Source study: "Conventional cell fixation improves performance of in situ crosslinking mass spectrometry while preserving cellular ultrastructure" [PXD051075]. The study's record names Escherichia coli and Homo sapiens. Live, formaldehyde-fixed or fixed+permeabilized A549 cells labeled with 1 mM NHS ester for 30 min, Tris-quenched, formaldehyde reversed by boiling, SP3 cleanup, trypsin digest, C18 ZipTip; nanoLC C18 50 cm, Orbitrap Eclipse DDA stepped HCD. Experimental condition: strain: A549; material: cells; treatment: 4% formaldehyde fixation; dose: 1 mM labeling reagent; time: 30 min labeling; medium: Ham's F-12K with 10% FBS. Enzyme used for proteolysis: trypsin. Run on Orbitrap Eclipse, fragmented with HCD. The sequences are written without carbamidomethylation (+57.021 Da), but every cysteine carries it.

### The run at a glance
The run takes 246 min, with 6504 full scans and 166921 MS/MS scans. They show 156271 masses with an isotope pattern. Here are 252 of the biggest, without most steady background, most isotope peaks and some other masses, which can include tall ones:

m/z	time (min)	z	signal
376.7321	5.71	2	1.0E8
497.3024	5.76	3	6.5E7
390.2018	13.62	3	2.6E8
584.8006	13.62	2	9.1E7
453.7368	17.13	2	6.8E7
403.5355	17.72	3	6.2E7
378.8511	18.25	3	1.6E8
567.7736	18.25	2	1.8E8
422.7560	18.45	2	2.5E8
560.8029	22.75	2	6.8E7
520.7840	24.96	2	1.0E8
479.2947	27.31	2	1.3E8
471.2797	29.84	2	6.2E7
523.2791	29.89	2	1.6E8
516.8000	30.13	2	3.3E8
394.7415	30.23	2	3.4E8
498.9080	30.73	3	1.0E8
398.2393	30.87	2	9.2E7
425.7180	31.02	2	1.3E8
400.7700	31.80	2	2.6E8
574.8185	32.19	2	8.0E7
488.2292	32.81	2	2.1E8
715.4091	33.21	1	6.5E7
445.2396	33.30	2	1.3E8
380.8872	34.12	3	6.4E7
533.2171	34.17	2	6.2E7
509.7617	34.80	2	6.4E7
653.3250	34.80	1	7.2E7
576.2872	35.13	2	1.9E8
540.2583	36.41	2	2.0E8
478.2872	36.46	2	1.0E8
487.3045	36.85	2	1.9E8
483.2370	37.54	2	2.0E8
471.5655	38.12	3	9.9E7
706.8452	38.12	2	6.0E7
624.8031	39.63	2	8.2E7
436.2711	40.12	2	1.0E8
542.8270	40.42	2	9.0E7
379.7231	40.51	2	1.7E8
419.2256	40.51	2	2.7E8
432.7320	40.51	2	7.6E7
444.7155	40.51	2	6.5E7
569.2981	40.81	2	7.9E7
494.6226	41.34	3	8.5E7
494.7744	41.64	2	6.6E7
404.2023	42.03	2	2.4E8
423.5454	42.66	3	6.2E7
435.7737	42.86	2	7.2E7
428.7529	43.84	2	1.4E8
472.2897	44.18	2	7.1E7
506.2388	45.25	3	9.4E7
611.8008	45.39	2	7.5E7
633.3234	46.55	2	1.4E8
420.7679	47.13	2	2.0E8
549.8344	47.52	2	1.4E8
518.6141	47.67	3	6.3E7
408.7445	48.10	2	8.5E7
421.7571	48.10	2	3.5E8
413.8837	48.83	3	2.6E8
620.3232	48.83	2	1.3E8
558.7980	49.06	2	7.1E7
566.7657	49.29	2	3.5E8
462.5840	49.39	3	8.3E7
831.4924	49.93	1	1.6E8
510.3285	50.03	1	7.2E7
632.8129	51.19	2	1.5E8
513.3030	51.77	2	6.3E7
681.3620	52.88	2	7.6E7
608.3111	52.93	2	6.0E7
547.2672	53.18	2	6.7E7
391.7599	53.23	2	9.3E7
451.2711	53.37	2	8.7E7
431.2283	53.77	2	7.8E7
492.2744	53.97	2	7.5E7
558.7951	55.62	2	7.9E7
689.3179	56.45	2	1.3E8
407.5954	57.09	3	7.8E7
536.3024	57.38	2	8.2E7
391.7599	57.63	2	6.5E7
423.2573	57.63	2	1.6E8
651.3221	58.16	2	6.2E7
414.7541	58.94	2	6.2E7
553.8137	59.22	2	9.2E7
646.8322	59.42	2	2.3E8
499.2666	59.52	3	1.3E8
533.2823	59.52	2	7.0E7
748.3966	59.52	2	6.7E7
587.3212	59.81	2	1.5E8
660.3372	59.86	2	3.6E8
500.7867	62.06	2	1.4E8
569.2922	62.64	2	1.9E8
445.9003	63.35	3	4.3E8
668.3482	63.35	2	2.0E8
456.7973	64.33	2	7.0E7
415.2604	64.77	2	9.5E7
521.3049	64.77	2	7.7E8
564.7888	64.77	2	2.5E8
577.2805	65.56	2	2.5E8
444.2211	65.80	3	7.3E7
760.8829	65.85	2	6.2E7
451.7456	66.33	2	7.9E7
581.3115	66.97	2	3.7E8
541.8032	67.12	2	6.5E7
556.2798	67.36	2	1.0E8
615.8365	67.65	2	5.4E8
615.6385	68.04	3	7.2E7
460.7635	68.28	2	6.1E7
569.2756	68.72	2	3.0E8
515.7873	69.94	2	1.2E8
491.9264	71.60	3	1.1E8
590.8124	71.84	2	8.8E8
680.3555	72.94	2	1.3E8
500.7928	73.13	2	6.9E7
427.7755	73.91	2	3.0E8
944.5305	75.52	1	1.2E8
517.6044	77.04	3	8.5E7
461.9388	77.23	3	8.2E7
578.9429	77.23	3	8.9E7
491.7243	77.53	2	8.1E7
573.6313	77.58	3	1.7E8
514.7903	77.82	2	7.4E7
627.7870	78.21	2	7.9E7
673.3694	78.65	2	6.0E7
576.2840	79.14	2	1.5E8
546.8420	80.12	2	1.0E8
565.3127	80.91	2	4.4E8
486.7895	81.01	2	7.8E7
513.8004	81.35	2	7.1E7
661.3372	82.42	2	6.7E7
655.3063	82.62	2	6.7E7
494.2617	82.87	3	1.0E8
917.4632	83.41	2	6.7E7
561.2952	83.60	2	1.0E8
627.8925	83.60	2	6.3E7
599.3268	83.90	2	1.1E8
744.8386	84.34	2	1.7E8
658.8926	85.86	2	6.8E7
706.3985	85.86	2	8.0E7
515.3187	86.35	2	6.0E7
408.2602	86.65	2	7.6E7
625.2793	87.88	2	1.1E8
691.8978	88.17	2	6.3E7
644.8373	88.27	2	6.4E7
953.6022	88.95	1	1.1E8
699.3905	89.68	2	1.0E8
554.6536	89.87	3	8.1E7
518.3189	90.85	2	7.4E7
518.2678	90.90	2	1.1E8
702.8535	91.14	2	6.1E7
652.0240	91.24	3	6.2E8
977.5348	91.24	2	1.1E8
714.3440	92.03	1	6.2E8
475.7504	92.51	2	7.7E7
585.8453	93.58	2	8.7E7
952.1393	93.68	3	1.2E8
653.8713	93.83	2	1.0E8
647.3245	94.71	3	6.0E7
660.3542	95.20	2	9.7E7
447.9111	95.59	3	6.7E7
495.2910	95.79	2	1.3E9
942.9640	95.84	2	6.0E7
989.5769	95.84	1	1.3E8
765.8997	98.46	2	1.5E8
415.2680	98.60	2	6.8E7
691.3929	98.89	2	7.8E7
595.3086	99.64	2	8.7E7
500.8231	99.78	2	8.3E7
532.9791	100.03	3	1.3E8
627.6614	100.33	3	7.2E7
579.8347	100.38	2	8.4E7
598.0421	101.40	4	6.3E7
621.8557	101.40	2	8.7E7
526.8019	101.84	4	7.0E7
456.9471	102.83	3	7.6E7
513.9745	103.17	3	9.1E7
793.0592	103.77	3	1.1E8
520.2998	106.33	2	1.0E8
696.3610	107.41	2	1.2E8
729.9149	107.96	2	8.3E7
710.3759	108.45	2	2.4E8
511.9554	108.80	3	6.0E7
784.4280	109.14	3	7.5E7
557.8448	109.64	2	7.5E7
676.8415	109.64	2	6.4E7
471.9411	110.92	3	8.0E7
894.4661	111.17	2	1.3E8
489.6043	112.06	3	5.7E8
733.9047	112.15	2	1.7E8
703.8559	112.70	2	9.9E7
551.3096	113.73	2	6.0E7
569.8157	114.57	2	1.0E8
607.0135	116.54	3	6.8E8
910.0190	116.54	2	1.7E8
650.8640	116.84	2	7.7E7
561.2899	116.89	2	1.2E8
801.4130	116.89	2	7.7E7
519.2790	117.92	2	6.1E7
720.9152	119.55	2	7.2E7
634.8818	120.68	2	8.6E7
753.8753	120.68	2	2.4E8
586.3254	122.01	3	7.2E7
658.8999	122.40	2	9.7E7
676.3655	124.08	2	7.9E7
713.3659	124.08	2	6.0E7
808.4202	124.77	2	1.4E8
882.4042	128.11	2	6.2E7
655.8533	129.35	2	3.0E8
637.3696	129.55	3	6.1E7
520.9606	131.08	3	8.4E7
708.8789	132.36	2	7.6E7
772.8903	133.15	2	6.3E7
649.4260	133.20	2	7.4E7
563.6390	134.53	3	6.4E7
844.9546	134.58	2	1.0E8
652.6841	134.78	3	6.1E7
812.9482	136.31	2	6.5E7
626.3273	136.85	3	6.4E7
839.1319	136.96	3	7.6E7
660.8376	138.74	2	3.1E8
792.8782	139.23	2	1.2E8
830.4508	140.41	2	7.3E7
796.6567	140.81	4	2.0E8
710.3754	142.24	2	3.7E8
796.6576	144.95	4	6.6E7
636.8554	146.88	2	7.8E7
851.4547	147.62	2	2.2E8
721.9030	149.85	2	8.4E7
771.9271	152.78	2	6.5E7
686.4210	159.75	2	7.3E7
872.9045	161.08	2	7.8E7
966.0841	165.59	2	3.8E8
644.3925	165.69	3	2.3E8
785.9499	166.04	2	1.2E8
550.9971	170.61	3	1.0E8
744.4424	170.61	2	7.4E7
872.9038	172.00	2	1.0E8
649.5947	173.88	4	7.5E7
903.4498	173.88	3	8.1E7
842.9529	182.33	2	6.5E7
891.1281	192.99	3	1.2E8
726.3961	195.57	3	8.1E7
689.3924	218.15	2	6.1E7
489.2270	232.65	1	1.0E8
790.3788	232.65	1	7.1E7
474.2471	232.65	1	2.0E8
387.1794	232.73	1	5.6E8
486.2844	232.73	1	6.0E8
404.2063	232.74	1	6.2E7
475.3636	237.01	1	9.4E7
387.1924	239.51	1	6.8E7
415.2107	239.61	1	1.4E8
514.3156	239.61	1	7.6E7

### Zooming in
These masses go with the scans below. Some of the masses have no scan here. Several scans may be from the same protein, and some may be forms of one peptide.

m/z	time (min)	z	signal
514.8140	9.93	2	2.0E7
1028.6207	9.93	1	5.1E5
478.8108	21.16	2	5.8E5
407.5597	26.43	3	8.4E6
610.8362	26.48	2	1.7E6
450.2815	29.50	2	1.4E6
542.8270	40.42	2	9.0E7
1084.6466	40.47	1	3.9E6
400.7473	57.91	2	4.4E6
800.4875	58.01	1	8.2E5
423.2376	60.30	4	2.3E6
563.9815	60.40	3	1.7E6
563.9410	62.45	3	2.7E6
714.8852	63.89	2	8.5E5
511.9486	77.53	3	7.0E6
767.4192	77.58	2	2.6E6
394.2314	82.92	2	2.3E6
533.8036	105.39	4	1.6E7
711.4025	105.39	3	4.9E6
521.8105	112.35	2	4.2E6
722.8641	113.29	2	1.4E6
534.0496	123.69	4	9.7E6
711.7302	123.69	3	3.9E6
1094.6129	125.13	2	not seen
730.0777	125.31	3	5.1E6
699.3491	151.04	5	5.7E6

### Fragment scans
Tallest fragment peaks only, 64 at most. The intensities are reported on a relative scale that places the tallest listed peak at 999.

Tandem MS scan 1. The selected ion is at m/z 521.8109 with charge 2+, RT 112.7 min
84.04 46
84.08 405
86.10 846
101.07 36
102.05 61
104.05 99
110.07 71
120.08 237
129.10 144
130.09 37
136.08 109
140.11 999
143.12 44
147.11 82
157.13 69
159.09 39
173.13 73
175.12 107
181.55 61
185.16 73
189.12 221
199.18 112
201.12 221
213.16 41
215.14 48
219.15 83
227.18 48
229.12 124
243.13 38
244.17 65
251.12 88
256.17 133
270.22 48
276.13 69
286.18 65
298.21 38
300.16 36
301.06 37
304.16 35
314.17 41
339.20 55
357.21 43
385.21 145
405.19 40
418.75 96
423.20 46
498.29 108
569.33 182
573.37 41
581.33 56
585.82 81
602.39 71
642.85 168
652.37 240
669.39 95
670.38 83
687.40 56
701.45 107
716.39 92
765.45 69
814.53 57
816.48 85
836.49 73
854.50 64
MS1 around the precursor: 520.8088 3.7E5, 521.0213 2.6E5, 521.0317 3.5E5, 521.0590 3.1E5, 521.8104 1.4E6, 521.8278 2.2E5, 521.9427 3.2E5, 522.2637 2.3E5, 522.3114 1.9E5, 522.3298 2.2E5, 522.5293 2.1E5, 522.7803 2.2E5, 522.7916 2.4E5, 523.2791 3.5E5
Interpretation: AK[+56.0262]ELATK[+56.0262]LG
P(correct): 85%
Could also be: anything else (confidence 15%)
Peaks accounted for: 189.12 (y_2), 256.17 (b_2), 385.21 (b_3), 498.29 (b_4), 569.33 (b_5), 670.38 (b_6), 854.50 (b_7), 652.37 (b_6-H2O), 836.49 (b_7-H2O), 418.75 (b_7-H2O²⁺), 357.21 (a_3), 286.18 (int LAT), 314.17 (int ELA), 84.04 (imm(E-H2O)), 86.10 (imm(L/I)), 102.05 (imm(E))

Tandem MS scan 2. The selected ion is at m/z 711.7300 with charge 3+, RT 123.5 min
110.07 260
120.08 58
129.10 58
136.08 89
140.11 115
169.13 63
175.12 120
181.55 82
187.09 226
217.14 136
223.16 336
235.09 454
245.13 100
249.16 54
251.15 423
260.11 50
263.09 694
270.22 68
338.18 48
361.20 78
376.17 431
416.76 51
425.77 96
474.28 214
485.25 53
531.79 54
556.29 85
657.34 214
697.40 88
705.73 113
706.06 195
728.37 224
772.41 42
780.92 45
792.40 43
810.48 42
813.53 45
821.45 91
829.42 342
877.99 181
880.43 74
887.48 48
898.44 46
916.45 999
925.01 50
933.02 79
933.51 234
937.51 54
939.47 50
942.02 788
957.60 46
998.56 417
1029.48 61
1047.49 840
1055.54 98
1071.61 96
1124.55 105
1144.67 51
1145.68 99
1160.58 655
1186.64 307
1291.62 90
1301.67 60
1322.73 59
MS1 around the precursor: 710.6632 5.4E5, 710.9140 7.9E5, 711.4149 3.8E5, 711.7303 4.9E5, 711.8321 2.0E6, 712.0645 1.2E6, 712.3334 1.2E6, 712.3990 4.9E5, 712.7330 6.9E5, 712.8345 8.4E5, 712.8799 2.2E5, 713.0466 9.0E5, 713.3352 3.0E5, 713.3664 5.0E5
Interpretation: HLQLAIRN[+0.9840]DEELNKLLGR
P(correct): 99%
Peaks accounted for: 175.12 (y_1), 813.53 (y_7), 1071.61 (y_9), 1186.64 (y_10), 1301.67 (y_11), 821.45 (y_14²⁺), 877.99 (y_15²⁺), 942.02 (y_16²⁺), 998.56 (y_17²⁺), 251.15 (b_2), 416.76 (b_7²⁺), 474.28 (b_8²⁺), 531.79 (b_9²⁺), 933.02 (y_16-H2O²⁺), 933.51 (y_16-NH3²⁺), 361.20 (b_3-H2O), 223.16 (a_2), 705.73 (precursor-H2O³⁺), 706.06 (precursor-NH3³⁺), 110.07 (imm(H))

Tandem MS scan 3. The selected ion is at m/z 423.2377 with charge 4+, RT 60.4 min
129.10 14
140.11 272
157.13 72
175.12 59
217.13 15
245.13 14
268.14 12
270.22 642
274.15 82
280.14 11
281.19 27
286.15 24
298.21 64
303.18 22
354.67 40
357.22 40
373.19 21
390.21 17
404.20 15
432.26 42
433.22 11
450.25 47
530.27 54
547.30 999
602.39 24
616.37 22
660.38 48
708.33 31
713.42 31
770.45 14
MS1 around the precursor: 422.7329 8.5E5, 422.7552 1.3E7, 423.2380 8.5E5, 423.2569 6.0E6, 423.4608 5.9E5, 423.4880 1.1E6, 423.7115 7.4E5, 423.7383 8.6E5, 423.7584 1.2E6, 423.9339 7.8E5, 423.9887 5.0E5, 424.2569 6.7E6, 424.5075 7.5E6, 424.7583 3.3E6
Interpretation: RHWGGNVLGPK[+56.0262]SVAR
P(correct): 40%
Could also be: anything else (confidence 60%)
Peaks accounted for: 175.12 (y_1), 432.26 (y_4), 616.37 (y_5), 713.42 (y_6), 357.22 (y_6²⁺), 770.45 (y_7), 708.33 (b_6), 354.67 (b_6²⁺), 404.20 (b_7²⁺)

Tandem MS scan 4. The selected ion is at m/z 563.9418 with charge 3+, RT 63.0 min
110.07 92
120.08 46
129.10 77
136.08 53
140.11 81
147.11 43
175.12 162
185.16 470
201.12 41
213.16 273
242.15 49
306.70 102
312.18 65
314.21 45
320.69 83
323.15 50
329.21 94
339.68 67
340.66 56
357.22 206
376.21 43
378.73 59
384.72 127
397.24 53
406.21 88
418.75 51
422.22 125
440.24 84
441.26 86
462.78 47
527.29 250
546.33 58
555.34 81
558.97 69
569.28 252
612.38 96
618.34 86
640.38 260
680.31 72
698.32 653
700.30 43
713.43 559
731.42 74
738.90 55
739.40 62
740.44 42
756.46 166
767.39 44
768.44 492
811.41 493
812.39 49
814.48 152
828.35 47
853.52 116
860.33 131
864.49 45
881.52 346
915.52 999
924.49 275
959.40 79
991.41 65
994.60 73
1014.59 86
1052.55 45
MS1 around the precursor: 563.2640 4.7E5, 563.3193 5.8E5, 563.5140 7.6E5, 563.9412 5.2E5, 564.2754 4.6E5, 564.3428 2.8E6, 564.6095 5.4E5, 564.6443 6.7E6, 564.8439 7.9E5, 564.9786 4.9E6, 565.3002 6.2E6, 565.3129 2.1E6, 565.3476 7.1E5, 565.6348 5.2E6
Interpretation: AHNVPVLVCCETYK
P(correct): 90%
Peaks accounted for: 147.11 (y_1), 700.30 (y_5), 860.33 (y_6), 959.40 (y_7), 323.15 (b_3), 422.22 (b_4), 618.34 (b_6), 731.42 (b_7), 129.10 (y_1-H2O), 110.07 (imm(H)), 136.08 (imm(Y))
Further peaks fit a co-eluting peptide: LREQLQLLEEQHR [z=3] - 175.12 (y_1), 312.18 (y_2), 440.24 (y_3), 527.29 (b_4), 569.28 (y_4), 640.38 (b_5), 698.32 (y_5), 768.44 (b_6), 811.41 (y_6), 881.52 (b_7), 924.49 (y_7), 994.60 (b_8), 1052.55 (y_8)

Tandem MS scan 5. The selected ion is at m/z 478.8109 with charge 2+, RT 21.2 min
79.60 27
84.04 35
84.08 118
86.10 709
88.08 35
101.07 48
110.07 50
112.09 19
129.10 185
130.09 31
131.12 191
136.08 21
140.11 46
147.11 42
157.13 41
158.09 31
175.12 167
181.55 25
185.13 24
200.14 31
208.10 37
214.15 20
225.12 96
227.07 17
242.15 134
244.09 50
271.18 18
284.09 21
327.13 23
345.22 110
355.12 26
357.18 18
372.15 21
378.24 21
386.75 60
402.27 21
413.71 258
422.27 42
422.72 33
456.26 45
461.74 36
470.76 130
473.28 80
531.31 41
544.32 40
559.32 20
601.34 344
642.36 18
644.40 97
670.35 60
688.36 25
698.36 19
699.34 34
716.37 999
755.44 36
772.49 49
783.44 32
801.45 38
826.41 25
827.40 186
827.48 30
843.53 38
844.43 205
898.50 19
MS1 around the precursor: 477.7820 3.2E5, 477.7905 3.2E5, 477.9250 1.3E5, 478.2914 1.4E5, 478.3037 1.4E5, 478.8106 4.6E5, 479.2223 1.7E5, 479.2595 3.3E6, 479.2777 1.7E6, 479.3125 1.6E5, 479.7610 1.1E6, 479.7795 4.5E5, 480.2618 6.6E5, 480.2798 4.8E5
Interpretation: IAKLEK[+56.0262]AK
P(correct): 75%
Could also be: anything else (confidence 25%)
Peaks accounted for: 147.11 (y_1), 402.27 (y_3), 531.31 (y_4), 644.40 (y_5), 772.49 (y_6), 386.75 (y_6²⁺), 843.53 (y_7), 422.27 (y_7²⁺), 185.13 (b_2), 129.10 (y_1-H2O), 130.09 (y_1-NH3), 200.14 (y_2-H2O), 378.24 (y_6-NH3²⁺), 157.13 (a_2), 84.04 (imm(E-H2O)), 84.08 (imm(K-NH3)), 86.10 (imm(L/I))

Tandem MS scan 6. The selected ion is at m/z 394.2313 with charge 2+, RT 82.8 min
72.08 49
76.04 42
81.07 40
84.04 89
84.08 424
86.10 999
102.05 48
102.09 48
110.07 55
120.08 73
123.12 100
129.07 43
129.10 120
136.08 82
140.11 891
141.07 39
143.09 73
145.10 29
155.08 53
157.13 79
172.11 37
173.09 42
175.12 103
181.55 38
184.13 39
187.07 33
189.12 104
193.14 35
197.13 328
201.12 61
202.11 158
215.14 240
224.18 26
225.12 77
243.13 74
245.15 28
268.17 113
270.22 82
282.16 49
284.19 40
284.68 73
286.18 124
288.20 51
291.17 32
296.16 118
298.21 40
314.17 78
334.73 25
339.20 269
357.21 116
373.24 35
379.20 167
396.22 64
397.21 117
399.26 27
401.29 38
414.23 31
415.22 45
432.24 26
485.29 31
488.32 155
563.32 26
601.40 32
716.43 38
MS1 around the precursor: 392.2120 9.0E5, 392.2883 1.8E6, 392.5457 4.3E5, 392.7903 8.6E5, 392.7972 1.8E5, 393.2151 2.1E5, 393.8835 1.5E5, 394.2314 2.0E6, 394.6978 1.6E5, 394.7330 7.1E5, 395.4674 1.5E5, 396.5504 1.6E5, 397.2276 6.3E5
Relative to scan 1, this peptide measures about 255.16 Da lighter. The peaks in common include that scan's y_2. Moved by the same mass: scan 1's b_4 to 243.13 (b_2 here), b_5 to 314.17 (b_3 here), b_6 to 415.22 (b_4 here).
Interpretation: ELATK[+56.0262]LG
P(correct): 65%
Could also be: anything else (confidence 35%)
Peaks accounted for: 76.04 (y_1), 189.12 (y_2), 373.24 (y_3), 243.13 (b_2), 314.17 (b_3), 415.22 (b_4), 225.12 (b_2-H2O), 296.16 (b_3-H2O), 397.21 (b_4-H2O), 291.17 (b_5-H2O²⁺), 102.05 (a_1), 215.14 (a_2), 286.18 (a_3), 339.20 (int ATK[+56.0262]-H2O), 357.21 (int ATK[+56.0262]), 399.26 (int TK[+56.0262]L), 84.04 (imm(E-H2O)), 86.10 (imm(L/I))

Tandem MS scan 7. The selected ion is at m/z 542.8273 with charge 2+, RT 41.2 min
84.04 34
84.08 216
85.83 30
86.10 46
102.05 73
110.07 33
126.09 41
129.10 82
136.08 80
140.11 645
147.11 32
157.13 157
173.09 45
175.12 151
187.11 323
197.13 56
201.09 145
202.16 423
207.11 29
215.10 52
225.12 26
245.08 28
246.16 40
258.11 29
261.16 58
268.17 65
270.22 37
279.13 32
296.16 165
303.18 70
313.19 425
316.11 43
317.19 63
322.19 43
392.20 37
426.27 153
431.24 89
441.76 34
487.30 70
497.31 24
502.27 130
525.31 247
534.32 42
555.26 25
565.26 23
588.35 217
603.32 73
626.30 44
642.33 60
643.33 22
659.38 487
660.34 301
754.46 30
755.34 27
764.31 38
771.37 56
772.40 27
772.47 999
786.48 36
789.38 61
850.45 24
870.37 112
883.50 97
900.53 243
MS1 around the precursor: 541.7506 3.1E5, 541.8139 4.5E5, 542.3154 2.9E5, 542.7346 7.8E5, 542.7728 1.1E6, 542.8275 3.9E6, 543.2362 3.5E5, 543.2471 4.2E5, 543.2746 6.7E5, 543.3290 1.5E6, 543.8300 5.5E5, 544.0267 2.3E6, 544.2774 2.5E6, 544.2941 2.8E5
Interpretation: K[+56.0262]GAIIDKQR
P(correct): 85%
Could also be: [+56.0262]-KGAIIDKQR (confidence 5%)
Peaks accounted for (first sequence): 175.12 (y_1), 303.18 (y_2), 659.38 (y_5), 772.47 (y_6), 900.53 (y_8), 313.19 (b_3), 426.27 (b_4), 754.46 (y_6-H2O), 883.50 (y_8-NH3), 441.76 (y_8-H2O²⁺), 225.12 (b_2-NH3), 296.16 (b_3-NH3), 157.13 (a_1), 534.32 (precursor-NH3²⁺), 84.04 (imm(Q-NH3)), 84.08 (imm(K-NH3)), 86.10 (imm(L/I))

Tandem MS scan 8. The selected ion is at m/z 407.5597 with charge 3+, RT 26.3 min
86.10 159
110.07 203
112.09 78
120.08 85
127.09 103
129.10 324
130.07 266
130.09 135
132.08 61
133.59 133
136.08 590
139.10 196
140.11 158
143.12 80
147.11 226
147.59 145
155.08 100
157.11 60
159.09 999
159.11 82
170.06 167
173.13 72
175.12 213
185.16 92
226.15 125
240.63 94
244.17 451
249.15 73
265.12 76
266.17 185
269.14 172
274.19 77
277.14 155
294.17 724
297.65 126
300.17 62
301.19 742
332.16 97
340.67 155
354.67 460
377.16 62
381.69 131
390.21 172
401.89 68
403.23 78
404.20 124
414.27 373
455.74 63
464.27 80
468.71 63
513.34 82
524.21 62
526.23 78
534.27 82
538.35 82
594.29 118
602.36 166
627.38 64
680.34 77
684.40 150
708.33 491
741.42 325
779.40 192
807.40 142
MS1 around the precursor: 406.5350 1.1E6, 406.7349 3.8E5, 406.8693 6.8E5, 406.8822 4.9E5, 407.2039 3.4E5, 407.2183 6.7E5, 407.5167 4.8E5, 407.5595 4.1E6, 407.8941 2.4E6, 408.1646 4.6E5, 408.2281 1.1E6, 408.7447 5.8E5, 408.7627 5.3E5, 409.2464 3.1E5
Interpretation: RHWGGNVLGPK
P(correct): 99%
Peaks accounted for: 147.11 (y_1), 244.17 (y_2), 301.19 (y_3), 414.27 (y_4), 513.34 (y_5), 627.38 (y_6), 684.40 (y_7), 741.42 (y_8), 294.17 (b_2), 147.59 (b_2²⁺), 240.63 (b_3²⁺), 269.14 (b_4²⁺), 594.29 (b_5), 297.65 (b_5²⁺), 708.33 (b_6), 354.67 (b_6²⁺), 807.40 (b_7), 404.20 (b_7²⁺), 129.10 (y_1-H2O), 130.09 (y_1-NH3), 226.15 (y_2-H2O), 455.74 (y_9-NH3²⁺), 277.14 (b_2-NH3), 266.17 (a_2), 680.34 (a_6), 779.40 (a_7), 401.89 (precursor-NH3³⁺), 127.09 (int GP-CO), 155.08 (int GP), 86.10 (imm(L/I)), 110.07 (imm(H)), 112.09 (imm(R-NH3)), 159.09 (imm(W))

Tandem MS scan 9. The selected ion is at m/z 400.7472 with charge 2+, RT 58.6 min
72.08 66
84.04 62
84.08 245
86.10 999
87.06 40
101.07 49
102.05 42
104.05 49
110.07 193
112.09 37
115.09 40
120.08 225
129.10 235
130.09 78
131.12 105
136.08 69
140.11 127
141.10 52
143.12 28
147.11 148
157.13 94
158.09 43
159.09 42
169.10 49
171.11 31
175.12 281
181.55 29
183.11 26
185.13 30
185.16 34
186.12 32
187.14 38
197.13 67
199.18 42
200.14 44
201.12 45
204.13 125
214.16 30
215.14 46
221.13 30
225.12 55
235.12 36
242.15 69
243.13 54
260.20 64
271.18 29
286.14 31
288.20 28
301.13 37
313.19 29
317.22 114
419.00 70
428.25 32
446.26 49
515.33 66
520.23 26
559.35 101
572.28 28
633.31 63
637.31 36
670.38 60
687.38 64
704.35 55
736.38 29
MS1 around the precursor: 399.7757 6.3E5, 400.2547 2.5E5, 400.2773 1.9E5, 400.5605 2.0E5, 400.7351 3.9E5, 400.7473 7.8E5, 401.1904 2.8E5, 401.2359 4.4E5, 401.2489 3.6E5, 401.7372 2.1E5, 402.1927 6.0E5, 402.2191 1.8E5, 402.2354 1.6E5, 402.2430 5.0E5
Interpretation: LQIELGK
P(correct): 85%
Could also be: anything else (confidence 15%)
Peaks accounted for: 147.11 (y_1), 204.13 (y_2), 317.22 (y_3), 446.26 (y_4), 559.35 (y_5), 242.15 (b_2), 129.10 (y_1-H2O), 130.09 (y_1-NH3), 186.12 (y_2-H2O), 428.25 (y_4-H2O), 670.38 (y_6-NH3), 225.12 (b_2-NH3), 214.16 (a_2), 84.04 (imm(E-H2O)), 84.08 (imm(K-NH3)), 86.10 (imm(L/I)), 101.07 (imm(Q)), 102.05 (imm(E))

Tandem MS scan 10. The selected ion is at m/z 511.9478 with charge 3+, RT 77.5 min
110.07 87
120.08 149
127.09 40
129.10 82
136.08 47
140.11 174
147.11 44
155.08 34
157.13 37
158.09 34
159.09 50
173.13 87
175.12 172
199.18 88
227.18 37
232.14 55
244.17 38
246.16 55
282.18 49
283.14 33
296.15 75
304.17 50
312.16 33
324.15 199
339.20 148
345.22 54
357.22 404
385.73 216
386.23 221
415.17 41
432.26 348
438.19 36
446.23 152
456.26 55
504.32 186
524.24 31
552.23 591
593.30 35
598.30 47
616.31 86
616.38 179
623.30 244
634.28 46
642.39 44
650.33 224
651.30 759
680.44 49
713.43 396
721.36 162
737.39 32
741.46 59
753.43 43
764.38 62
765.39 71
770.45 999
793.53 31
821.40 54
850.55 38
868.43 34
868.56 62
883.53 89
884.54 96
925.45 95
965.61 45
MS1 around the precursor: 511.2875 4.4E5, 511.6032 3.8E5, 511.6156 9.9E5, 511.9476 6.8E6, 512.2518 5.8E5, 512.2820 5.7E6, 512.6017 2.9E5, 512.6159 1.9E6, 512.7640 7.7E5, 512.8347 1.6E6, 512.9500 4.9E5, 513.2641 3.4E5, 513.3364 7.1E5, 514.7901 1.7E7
Interpretation: HWGGNVLGPK[+56.0262]SVAR
P(correct): 90%
Peaks accounted for: 175.12 (y_1), 246.16 (y_2), 345.22 (y_3), 432.26 (y_4), 616.38 (y_5), 713.43 (y_6), 357.22 (y_6²⁺), 770.45 (y_7), 385.73 (y_7²⁺), 883.53 (y_8), 324.15 (b_2), 438.19 (b_4), 552.23 (b_5), 651.30 (b_6), 764.38 (b_7), 821.40 (b_8), 158.09 (y_1-NH3), 753.43 (y_7-NH3), 634.28 (b_6-NH3), 296.15 (a_2), 524.24 (a_5), 623.30 (a_6), 127.09 (int GP-CO), 155.08 (int GP), 282.18 (int PK[+56.0262]), 339.20 (int GPK[+56.0262]), 415.17 (int WGGN), 110.07 (imm(H)), 159.09 (imm(W)), 884.54 (y_8 isotope)

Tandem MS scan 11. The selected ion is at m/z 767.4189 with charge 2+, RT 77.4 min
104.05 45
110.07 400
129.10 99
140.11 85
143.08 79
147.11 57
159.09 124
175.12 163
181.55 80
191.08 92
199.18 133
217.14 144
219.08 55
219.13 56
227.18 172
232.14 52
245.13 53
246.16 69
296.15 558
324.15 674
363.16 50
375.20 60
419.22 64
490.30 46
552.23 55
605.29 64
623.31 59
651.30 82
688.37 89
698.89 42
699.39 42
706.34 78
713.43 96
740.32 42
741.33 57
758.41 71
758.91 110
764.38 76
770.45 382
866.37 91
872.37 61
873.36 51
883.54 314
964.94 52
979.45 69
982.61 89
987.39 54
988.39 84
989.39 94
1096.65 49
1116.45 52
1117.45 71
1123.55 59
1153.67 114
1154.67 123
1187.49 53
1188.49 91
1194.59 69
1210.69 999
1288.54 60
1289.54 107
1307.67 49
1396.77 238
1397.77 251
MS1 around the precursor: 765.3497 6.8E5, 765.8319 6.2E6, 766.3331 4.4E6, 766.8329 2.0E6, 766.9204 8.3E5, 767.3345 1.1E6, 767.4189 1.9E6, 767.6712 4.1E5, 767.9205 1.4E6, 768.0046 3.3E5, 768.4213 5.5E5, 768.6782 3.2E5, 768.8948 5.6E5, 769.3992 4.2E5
Same neutral mass as scan 10, in a different charge state and at about the same time. The peaks in common include that scan's b_5, b_6, b_7, y_1, y_2, y_6, y_7 and y_8.
Interpretation: HWGGNVLGPK[+56.0262]SVAR
P(correct): 75%
Could also be: anything else (confidence 25%)
Peaks accounted for: 175.12 (y_1), 246.16 (y_2), 713.43 (y_6), 770.45 (y_7), 883.54 (y_8), 982.61 (y_9), 1096.65 (y_10), 1153.67 (y_11), 1210.69 (y_12), 1396.77 (y_13), 698.89 (y_13²⁺), 324.15 (b_2), 552.23 (b_5), 651.30 (b_6), 764.38 (b_7), 363.16 (b_3-H2O), 296.15 (a_2), 623.31 (a_6), 758.41 (precursor-H2O²⁺), 110.07 (imm(H)), 159.09 (imm(W)), 699.39 (y_13²⁺ isotope), 758.91 (precursor-H2O²⁺ isotope), 1154.67 (y_11 isotope), 1397.77 (y_13 isotope)

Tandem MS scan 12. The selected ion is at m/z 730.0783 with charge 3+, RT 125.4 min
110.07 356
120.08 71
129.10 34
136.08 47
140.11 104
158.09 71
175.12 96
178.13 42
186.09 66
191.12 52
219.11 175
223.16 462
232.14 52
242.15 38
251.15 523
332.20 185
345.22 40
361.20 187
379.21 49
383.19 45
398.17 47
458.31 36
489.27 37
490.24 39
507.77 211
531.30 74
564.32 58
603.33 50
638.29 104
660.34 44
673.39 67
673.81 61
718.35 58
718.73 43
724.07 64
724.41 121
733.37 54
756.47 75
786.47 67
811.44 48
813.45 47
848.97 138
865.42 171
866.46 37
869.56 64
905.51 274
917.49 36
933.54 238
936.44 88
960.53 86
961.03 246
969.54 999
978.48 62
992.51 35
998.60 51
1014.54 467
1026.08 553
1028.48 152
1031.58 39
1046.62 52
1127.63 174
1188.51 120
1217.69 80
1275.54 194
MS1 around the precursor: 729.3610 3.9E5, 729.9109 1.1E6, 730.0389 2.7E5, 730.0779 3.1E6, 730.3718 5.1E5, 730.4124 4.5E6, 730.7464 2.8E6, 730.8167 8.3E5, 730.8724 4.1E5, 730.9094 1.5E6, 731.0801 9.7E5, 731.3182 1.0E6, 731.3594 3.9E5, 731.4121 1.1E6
Relative to scan 2, this peptide measures about 55.04 Da heavier. Recurring here: scan 2's b_2 and y_1. Shifted by that mass, divided by the ion's charge: that scan's y_14²⁺ to 848.97, y_15²⁺ to 905.51, y_16²⁺ to 969.54, y_17²⁺ to 1026.08.
Interpretation: HLQLAIRNDEELNK[+56.0262]LLGR
P(correct): 80%
Could also be: anything else (confidence 20%)
Peaks accounted for: 175.12 (y_1), 232.14 (y_2), 345.22 (y_3), 458.31 (y_4), 756.47 (y_6), 869.56 (y_7), 998.60 (y_8), 1127.63 (y_9), 813.45 (y_13²⁺), 848.97 (y_14²⁺), 905.51 (y_15²⁺), 969.54 (y_16²⁺), 1026.08 (y_17²⁺), 251.15 (b_2), 379.21 (b_3), 531.30 (b_9²⁺), 660.34 (b_11²⁺), 158.09 (y_1-NH3), 960.53 (y_16-H2O²⁺), 961.03 (y_16-NH3²⁺), 361.20 (b_3-H2O), 223.16 (a_2), 724.07 (precursor-H2O³⁺), 724.41 (precursor-NH3³⁺), 242.15 (int LQ), 110.07 (imm(H))

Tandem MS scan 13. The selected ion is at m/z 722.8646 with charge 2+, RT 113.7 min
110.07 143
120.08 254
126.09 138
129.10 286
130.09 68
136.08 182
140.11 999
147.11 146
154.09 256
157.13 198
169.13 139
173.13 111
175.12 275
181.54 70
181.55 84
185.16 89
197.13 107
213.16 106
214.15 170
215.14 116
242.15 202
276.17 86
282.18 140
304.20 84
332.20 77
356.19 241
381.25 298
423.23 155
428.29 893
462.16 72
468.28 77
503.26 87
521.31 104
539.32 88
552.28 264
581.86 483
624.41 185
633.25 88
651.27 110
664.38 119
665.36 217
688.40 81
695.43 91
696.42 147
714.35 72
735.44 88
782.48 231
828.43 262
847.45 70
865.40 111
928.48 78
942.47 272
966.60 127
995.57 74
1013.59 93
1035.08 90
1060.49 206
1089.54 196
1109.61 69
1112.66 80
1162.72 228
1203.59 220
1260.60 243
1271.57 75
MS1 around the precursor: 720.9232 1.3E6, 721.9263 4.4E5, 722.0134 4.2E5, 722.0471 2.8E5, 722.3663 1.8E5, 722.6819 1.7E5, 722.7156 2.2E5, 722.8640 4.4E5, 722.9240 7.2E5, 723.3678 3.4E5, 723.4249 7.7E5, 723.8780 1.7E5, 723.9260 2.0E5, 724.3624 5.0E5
Interpretation: K[+56.0262]GNFNYIEFTR
P(correct): 85%
Could also be: anything else (confidence 15%)
Peaks accounted for: 175.12 (y_1), 276.17 (y_2), 423.23 (y_3), 552.28 (y_4), 665.36 (y_5), 828.43 (y_6), 942.47 (y_7), 1089.54 (y_8), 1260.60 (y_10), 242.15 (b_2), 356.19 (b_3), 503.26 (b_4), 157.13 (a_1), 214.15 (a_2), 714.35 (precursor-NH3²⁺), 120.08 (imm(F)), 136.08 (imm(Y))

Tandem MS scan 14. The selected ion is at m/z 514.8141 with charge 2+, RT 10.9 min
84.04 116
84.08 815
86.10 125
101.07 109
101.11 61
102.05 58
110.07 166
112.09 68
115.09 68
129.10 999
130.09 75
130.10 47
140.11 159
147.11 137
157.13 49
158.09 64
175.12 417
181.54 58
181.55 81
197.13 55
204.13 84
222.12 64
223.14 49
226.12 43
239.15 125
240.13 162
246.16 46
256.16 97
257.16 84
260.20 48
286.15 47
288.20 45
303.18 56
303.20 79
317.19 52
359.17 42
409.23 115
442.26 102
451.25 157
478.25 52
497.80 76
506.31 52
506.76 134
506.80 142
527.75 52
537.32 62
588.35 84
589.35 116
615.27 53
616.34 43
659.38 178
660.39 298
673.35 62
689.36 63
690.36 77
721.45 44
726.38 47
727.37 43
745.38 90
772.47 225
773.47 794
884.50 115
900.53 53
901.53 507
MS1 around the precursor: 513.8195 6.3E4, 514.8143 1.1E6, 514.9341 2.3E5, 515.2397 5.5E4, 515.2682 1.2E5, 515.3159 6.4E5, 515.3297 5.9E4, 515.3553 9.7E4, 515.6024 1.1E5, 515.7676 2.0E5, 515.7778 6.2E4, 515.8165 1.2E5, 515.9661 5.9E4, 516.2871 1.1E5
Compared with scan 7, the neutral mass is about 56.03 Da lighter. Shared peaks include scan 7's y_1, y_2, y_5, y_6 and y_8. Moved by the same mass: that scan's b_3 to 257.16.
Interpretation: KGAIIDKQR
P(correct): 99%
Peaks accounted for: 175.12 (y_1), 303.18 (y_2), 659.38 (y_5), 772.47 (y_6), 900.53 (y_8), 257.16 (b_3), 158.09 (y_1-NH3), 286.15 (y_2-NH3), 239.15 (b_3-H2O), 240.13 (b_3-NH3), 101.11 (a_1), 84.04 (imm(Q-NH3)), 84.08 (imm(K-NH3)), 86.10 (imm(L/I)), 101.07 (imm(Q)), 112.09 (imm(R-NH3))

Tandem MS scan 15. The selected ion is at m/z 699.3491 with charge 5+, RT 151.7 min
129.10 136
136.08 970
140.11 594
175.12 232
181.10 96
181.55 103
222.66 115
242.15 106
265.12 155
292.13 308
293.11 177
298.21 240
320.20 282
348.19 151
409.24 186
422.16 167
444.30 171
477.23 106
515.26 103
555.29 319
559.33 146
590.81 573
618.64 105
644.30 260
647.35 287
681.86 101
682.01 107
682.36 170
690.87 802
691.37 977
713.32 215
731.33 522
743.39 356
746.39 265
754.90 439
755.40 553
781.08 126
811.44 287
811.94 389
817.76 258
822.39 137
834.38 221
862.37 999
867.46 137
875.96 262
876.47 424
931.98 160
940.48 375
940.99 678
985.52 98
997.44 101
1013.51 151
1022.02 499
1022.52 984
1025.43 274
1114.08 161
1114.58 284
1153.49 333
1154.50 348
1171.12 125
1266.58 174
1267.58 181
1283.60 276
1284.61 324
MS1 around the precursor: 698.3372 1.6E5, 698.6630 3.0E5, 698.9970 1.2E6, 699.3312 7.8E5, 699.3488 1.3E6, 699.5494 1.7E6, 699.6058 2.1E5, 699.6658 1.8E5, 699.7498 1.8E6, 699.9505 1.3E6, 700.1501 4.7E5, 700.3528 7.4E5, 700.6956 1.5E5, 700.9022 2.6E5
Interpretation: not identified

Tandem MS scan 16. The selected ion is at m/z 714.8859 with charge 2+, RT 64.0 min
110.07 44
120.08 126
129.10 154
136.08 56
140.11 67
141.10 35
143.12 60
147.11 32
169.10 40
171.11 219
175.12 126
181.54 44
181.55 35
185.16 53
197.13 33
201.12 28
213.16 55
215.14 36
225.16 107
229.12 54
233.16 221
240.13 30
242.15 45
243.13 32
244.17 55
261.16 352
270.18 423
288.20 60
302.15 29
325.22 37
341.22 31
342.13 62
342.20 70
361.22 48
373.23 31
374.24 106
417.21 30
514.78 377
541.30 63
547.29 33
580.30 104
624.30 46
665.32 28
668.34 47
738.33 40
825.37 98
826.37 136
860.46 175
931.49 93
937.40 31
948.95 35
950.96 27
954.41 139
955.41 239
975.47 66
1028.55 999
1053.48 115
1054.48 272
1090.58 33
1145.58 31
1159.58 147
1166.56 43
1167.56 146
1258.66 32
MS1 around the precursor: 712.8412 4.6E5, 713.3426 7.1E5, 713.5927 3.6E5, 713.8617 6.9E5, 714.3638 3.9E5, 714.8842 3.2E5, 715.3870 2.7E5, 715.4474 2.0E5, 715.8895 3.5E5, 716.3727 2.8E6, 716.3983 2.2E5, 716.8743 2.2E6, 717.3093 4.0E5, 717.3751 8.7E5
Interpretation: VAVMPAGSQQVSVR
P(correct): 99%
Peaks accounted for: 175.12 (y_1), 361.22 (y_3), 860.46 (y_8), 931.49 (y_9), 1028.55 (y_10), 514.78 (y_10²⁺), 1159.58 (y_11), 580.30 (y_11²⁺), 1258.66 (y_12), 171.11 (b_2), 270.18 (b_3), 143.12 (a_2), 141.10 (int PA-CO), 169.10 (int PA), 302.15 (int AVM)
Further peaks fit a co-eluting peptide: LFIVESNSSSSTR [z=2] - 261.16 (b_2), 374.24 (b_3), 624.30 (y_6), 738.33 (y_7), 825.37 (y_8), 954.41 (y_9), 1053.48 (y_10), 1166.56 (y_11)

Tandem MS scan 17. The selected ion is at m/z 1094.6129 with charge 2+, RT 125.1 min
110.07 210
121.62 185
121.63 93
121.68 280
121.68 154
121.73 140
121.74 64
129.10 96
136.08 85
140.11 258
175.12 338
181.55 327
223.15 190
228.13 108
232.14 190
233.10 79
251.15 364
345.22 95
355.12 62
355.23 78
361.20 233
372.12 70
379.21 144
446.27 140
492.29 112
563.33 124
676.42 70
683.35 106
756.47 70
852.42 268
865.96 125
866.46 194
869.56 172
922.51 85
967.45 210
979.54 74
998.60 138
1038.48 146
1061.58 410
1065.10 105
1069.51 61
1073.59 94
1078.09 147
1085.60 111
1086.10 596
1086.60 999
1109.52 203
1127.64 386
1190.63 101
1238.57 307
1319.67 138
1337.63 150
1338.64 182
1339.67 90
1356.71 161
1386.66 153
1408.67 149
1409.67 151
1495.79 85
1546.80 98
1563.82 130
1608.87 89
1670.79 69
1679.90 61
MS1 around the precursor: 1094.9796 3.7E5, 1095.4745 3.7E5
Against scan 2, this peptide measures about 55.04 Da heavier. Recurring here: that scan's b_2 and y_1. Moved by the same mass: that scan's y_11 to 1356.71.
Interpretation: HLQLAIRNDEELNK[+56.0262]LLGR
P(correct): 90%
Peaks accounted for: 175.12 (y_1), 232.14 (y_2), 345.22 (y_3), 756.47 (y_6), 869.56 (y_7), 998.60 (y_8), 1127.64 (y_9), 1356.71 (y_11), 251.15 (b_2), 379.21 (b_3), 492.29 (b_4), 563.33 (b_5), 676.42 (b_6), 1061.58 (b_9), 1190.63 (b_10), 1319.67 (b_11), 1546.80 (b_13), 865.96 (b_14²⁺), 922.51 (b_15²⁺), 1339.67 (y_11-NH3), 1495.79 (y_12-NH3), 1608.87 (y_13-NH3), 1679.90 (y_14-NH3), 361.20 (b_3-H2O), 223.15 (a_2), 1085.60 (precursor-H2O²⁺), 1086.10 (precursor-NH3²⁺), 228.13 (int LN), 355.23 (int LQL), 110.07 (imm(H)), 866.46 (b_14²⁺ isotope), 1086.60 (precursor-NH3²⁺ isotope)

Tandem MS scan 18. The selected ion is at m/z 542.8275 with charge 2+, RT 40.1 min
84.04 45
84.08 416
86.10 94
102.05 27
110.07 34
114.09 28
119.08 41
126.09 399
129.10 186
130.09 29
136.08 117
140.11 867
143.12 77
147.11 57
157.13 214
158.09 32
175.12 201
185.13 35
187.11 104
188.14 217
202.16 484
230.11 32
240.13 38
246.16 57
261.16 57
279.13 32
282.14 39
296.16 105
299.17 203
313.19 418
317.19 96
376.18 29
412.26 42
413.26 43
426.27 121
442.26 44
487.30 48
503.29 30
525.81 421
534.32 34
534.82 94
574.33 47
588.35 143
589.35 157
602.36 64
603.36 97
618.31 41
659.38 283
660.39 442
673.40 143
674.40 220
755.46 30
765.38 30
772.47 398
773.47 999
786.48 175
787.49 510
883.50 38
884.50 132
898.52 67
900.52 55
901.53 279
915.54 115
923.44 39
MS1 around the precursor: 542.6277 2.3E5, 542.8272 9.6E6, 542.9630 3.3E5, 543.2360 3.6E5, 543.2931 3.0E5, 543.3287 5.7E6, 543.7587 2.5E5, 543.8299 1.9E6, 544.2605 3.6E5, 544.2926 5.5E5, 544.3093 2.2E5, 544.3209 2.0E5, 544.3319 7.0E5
The same precursor as scan 7. Recurring here: that scan's b_3, b_4, y_1, y_5, y_6 and y_8.
Interpretation: K[+56.0262]GAIIDKQR
P(correct): 90%
Peaks accounted for: 175.12 (y_1), 659.38 (y_5), 772.47 (y_6), 900.52 (y_8), 313.19 (b_3), 426.27 (b_4), 158.09 (y_1-NH3), 413.26 (y_3-H2O), 883.50 (y_8-NH3), 296.16 (b_3-NH3), 157.13 (a_1), 84.04 (imm(Q-NH3)), 84.08 (imm(K-NH3)), 86.10 (imm(L/I))

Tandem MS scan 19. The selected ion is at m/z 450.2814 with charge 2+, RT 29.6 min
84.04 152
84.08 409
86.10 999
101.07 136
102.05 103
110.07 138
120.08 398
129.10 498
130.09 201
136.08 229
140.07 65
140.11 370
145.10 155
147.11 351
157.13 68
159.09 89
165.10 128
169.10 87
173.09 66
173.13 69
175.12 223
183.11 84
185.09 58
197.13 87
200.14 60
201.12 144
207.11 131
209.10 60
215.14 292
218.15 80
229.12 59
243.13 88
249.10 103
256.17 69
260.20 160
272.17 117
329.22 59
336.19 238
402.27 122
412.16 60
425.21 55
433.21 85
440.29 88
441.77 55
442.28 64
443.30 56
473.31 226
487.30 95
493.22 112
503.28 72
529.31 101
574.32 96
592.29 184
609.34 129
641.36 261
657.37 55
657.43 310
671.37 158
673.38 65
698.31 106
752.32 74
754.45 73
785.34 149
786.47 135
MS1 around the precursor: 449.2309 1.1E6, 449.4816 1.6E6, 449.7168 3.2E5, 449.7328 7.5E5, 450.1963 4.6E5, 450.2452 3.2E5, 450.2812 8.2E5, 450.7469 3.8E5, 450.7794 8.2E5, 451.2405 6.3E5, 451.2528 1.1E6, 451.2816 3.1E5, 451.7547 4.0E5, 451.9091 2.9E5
Interpretation: LEK[+56.0262]AK[+56.0262]AK
P(correct): 90%
Peaks accounted for: 147.11 (y_1), 218.15 (y_2), 402.27 (y_3), 473.31 (y_4), 657.43 (y_5), 329.22 (y_5²⁺), 786.47 (y_6), 243.13 (b_2), 129.10 (y_1-H2O), 130.09 (y_1-NH3), 200.14 (y_2-H2O), 201.12 (y_2-NH3), 215.14 (a_2), 440.29 (int K[+56.0262]AK[+56.0262]), 84.04 (imm(E-H2O)), 84.08 (imm(K-NH3)), 86.10 (imm(L/I)), 102.05 (imm(E))

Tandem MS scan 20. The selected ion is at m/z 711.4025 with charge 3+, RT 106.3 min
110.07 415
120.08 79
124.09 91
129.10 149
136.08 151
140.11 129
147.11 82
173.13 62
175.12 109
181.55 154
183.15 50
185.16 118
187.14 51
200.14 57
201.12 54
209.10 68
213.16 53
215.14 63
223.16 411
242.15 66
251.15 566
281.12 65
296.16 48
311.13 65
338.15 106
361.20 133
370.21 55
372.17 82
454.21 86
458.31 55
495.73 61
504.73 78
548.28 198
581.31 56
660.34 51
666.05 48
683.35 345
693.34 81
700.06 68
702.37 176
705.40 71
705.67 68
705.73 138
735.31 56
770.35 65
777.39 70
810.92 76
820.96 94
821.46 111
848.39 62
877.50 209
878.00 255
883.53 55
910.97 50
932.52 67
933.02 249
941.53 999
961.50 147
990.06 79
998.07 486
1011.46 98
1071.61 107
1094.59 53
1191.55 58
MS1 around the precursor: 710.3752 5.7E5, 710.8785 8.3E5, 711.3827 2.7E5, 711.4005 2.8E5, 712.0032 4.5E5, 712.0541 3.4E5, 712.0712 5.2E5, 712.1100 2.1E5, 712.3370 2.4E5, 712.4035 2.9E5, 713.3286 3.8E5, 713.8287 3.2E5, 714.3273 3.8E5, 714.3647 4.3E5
Against scan 2, the neutral mass is about 0.98 Da lighter. The peaks in common include that scan's b_2, y_1 and y_9. Moved by the same mass, divided by the ion's charge: that scan's y_14²⁺ to 820.96, y_15²⁺ to 877.50, y_16²⁺ to 941.53, y_17²⁺ to 998.07.
Interpretation: HLQLAIRNDEELNKLLGR
P(correct): 90%
Peaks accounted for: 175.12 (y_1), 458.31 (y_4), 1071.61 (y_9), 820.96 (y_14²⁺), 877.50 (y_15²⁺), 941.53 (y_16²⁺), 998.07 (y_17²⁺), 251.15 (b_2), 660.34 (b_11²⁺), 932.52 (y_16-H2O²⁺), 933.02 (y_16-NH3²⁺), 361.20 (b_3-H2O), 223.16 (a_2), 705.40 (precursor-H2O³⁺), 705.73 (precursor-NH3³⁺), 242.15 (int LQ), 110.07 (imm(H)), 821.46 (y_14²⁺ isotope), 878.00 (y_15²⁺ isotope)

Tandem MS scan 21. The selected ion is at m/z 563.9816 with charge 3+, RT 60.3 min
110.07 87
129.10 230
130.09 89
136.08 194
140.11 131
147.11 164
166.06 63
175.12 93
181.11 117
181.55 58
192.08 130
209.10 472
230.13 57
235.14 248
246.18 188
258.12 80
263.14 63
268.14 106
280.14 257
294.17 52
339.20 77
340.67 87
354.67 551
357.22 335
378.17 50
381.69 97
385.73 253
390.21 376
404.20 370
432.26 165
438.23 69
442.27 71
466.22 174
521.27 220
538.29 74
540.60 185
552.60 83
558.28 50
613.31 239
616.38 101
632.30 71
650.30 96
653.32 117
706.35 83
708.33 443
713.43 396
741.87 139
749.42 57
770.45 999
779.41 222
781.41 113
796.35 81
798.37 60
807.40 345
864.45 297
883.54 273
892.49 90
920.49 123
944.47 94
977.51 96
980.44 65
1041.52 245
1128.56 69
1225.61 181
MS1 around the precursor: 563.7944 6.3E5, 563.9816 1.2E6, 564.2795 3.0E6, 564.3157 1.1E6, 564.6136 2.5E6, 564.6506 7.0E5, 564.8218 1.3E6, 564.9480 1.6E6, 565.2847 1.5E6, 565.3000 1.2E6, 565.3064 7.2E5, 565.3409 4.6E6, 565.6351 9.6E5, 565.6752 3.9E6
Against scan 10, the neutral mass is about 156.10 Da heavier. Shared peaks include that scan's y_1, y_4, y_5, y_6, y_6²⁺, y_7, y_7²⁺ and y_8. Shifted by that mass: that scan's b_5 to 708.33 (b_6 here), b_6 to 807.40 (b_7 here), b_7 to 920.49 (b_8 here), b_8 to 977.51 (b_9 here).
Interpretation: RHWGGNVLGPK[+56.0262]SVAR
P(correct): 90%
Peaks accounted for: 175.12 (y_1), 432.26 (y_4), 616.38 (y_5), 713.43 (y_6), 357.22 (y_6²⁺), 770.45 (y_7), 385.73 (y_7²⁺), 883.54 (y_8), 442.27 (y_8²⁺), 294.17 (b_2), 708.33 (b_6), 354.67 (b_6²⁺), 807.40 (b_7), 404.20 (b_7²⁺), 920.49 (b_8), 977.51 (b_9), 779.41 (a_7), 892.49 (a_8), 339.20 (int GPK[+56.0262]), 110.07 (imm(H))

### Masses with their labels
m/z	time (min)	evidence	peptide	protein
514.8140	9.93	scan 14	KGAIIDKQR	ung
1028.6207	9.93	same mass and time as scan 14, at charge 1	KGAIIDKQR	ung
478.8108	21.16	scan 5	IAKLEK[+56.0262]AK (uncertain)	RPL7A, if the peptide is right
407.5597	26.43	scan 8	RHWGGNVLGPK	RPL7A
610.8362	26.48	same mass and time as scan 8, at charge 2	RHWGGNVLGPK	RPL7A
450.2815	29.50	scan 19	LEK[+56.0262]AK[+56.0262]AK	RPL7A
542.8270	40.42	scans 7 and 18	K[+56.0262]GAIIDKQR	ung
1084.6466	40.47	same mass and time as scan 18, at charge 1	K[+56.0262]GAIIDKQR	ung
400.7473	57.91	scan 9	LQIELGK	LMNB1 (or a close relative)
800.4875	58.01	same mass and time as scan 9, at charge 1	LQIELGK	LMNB1 (or a close relative)
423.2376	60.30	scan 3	RHWGGNVLGPK[+56.0262]SVAR (only a guess)	RPL7A, if the peptide is right
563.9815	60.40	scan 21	RHWGGNVLGPK[+56.0262]SVAR	RPL7A
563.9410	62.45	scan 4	AHNVPVLVCCETYK	EIF2B4
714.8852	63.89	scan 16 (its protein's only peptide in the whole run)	VAVMPAGSQQVSVR	STBD1 (rests on one peptide)
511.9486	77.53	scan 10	HWGGNVLGPK[+56.0262]SVAR	RPL7A
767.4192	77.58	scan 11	HWGGNVLGPK[+56.0262]SVAR (uncertain)	RPL7A, if the peptide is right
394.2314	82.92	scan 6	ELATK[+56.0262]LG (uncertain)	RPL7A, if the peptide is right
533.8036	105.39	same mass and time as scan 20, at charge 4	HLQLAIRNDEELNKLLGR	H2AC4 (or a close relative)
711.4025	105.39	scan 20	HLQLAIRNDEELNKLLGR	H2AC4 (or a close relative)
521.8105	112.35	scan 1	AK[+56.0262]ELATK[+56.0262]LG	RPL7A
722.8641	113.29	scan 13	K[+56.0262]GNFNYIEFTR	MYL12A (or a close relative)
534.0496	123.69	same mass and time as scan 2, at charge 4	HLQLAIRN[+0.9840]DEELNKLLGR	H2AC4 (or a close relative)
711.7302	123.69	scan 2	HLQLAIRN[+0.9840]DEELNKLLGR	H2AC4 (or a close relative)
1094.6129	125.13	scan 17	HLQLAIRNDEELNK[+56.0262]LLGR	H2AC4 (or a close relative)
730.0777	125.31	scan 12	HLQLAIRNDEELNK[+56.0262]LLGR (uncertain)	H2AC4 (or a close relative), if the peptide is right
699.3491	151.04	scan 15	unknown	-

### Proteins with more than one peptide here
- Scans 1, 8, 10, 19 and 21: 5 peptides of Large ribosomal subunit protein eL8 (RPL7A, P62424). These scans cover residues 235-249 and 253-266 of its 266 residues. Scans 3, 5, 6 and 11 may belong here too.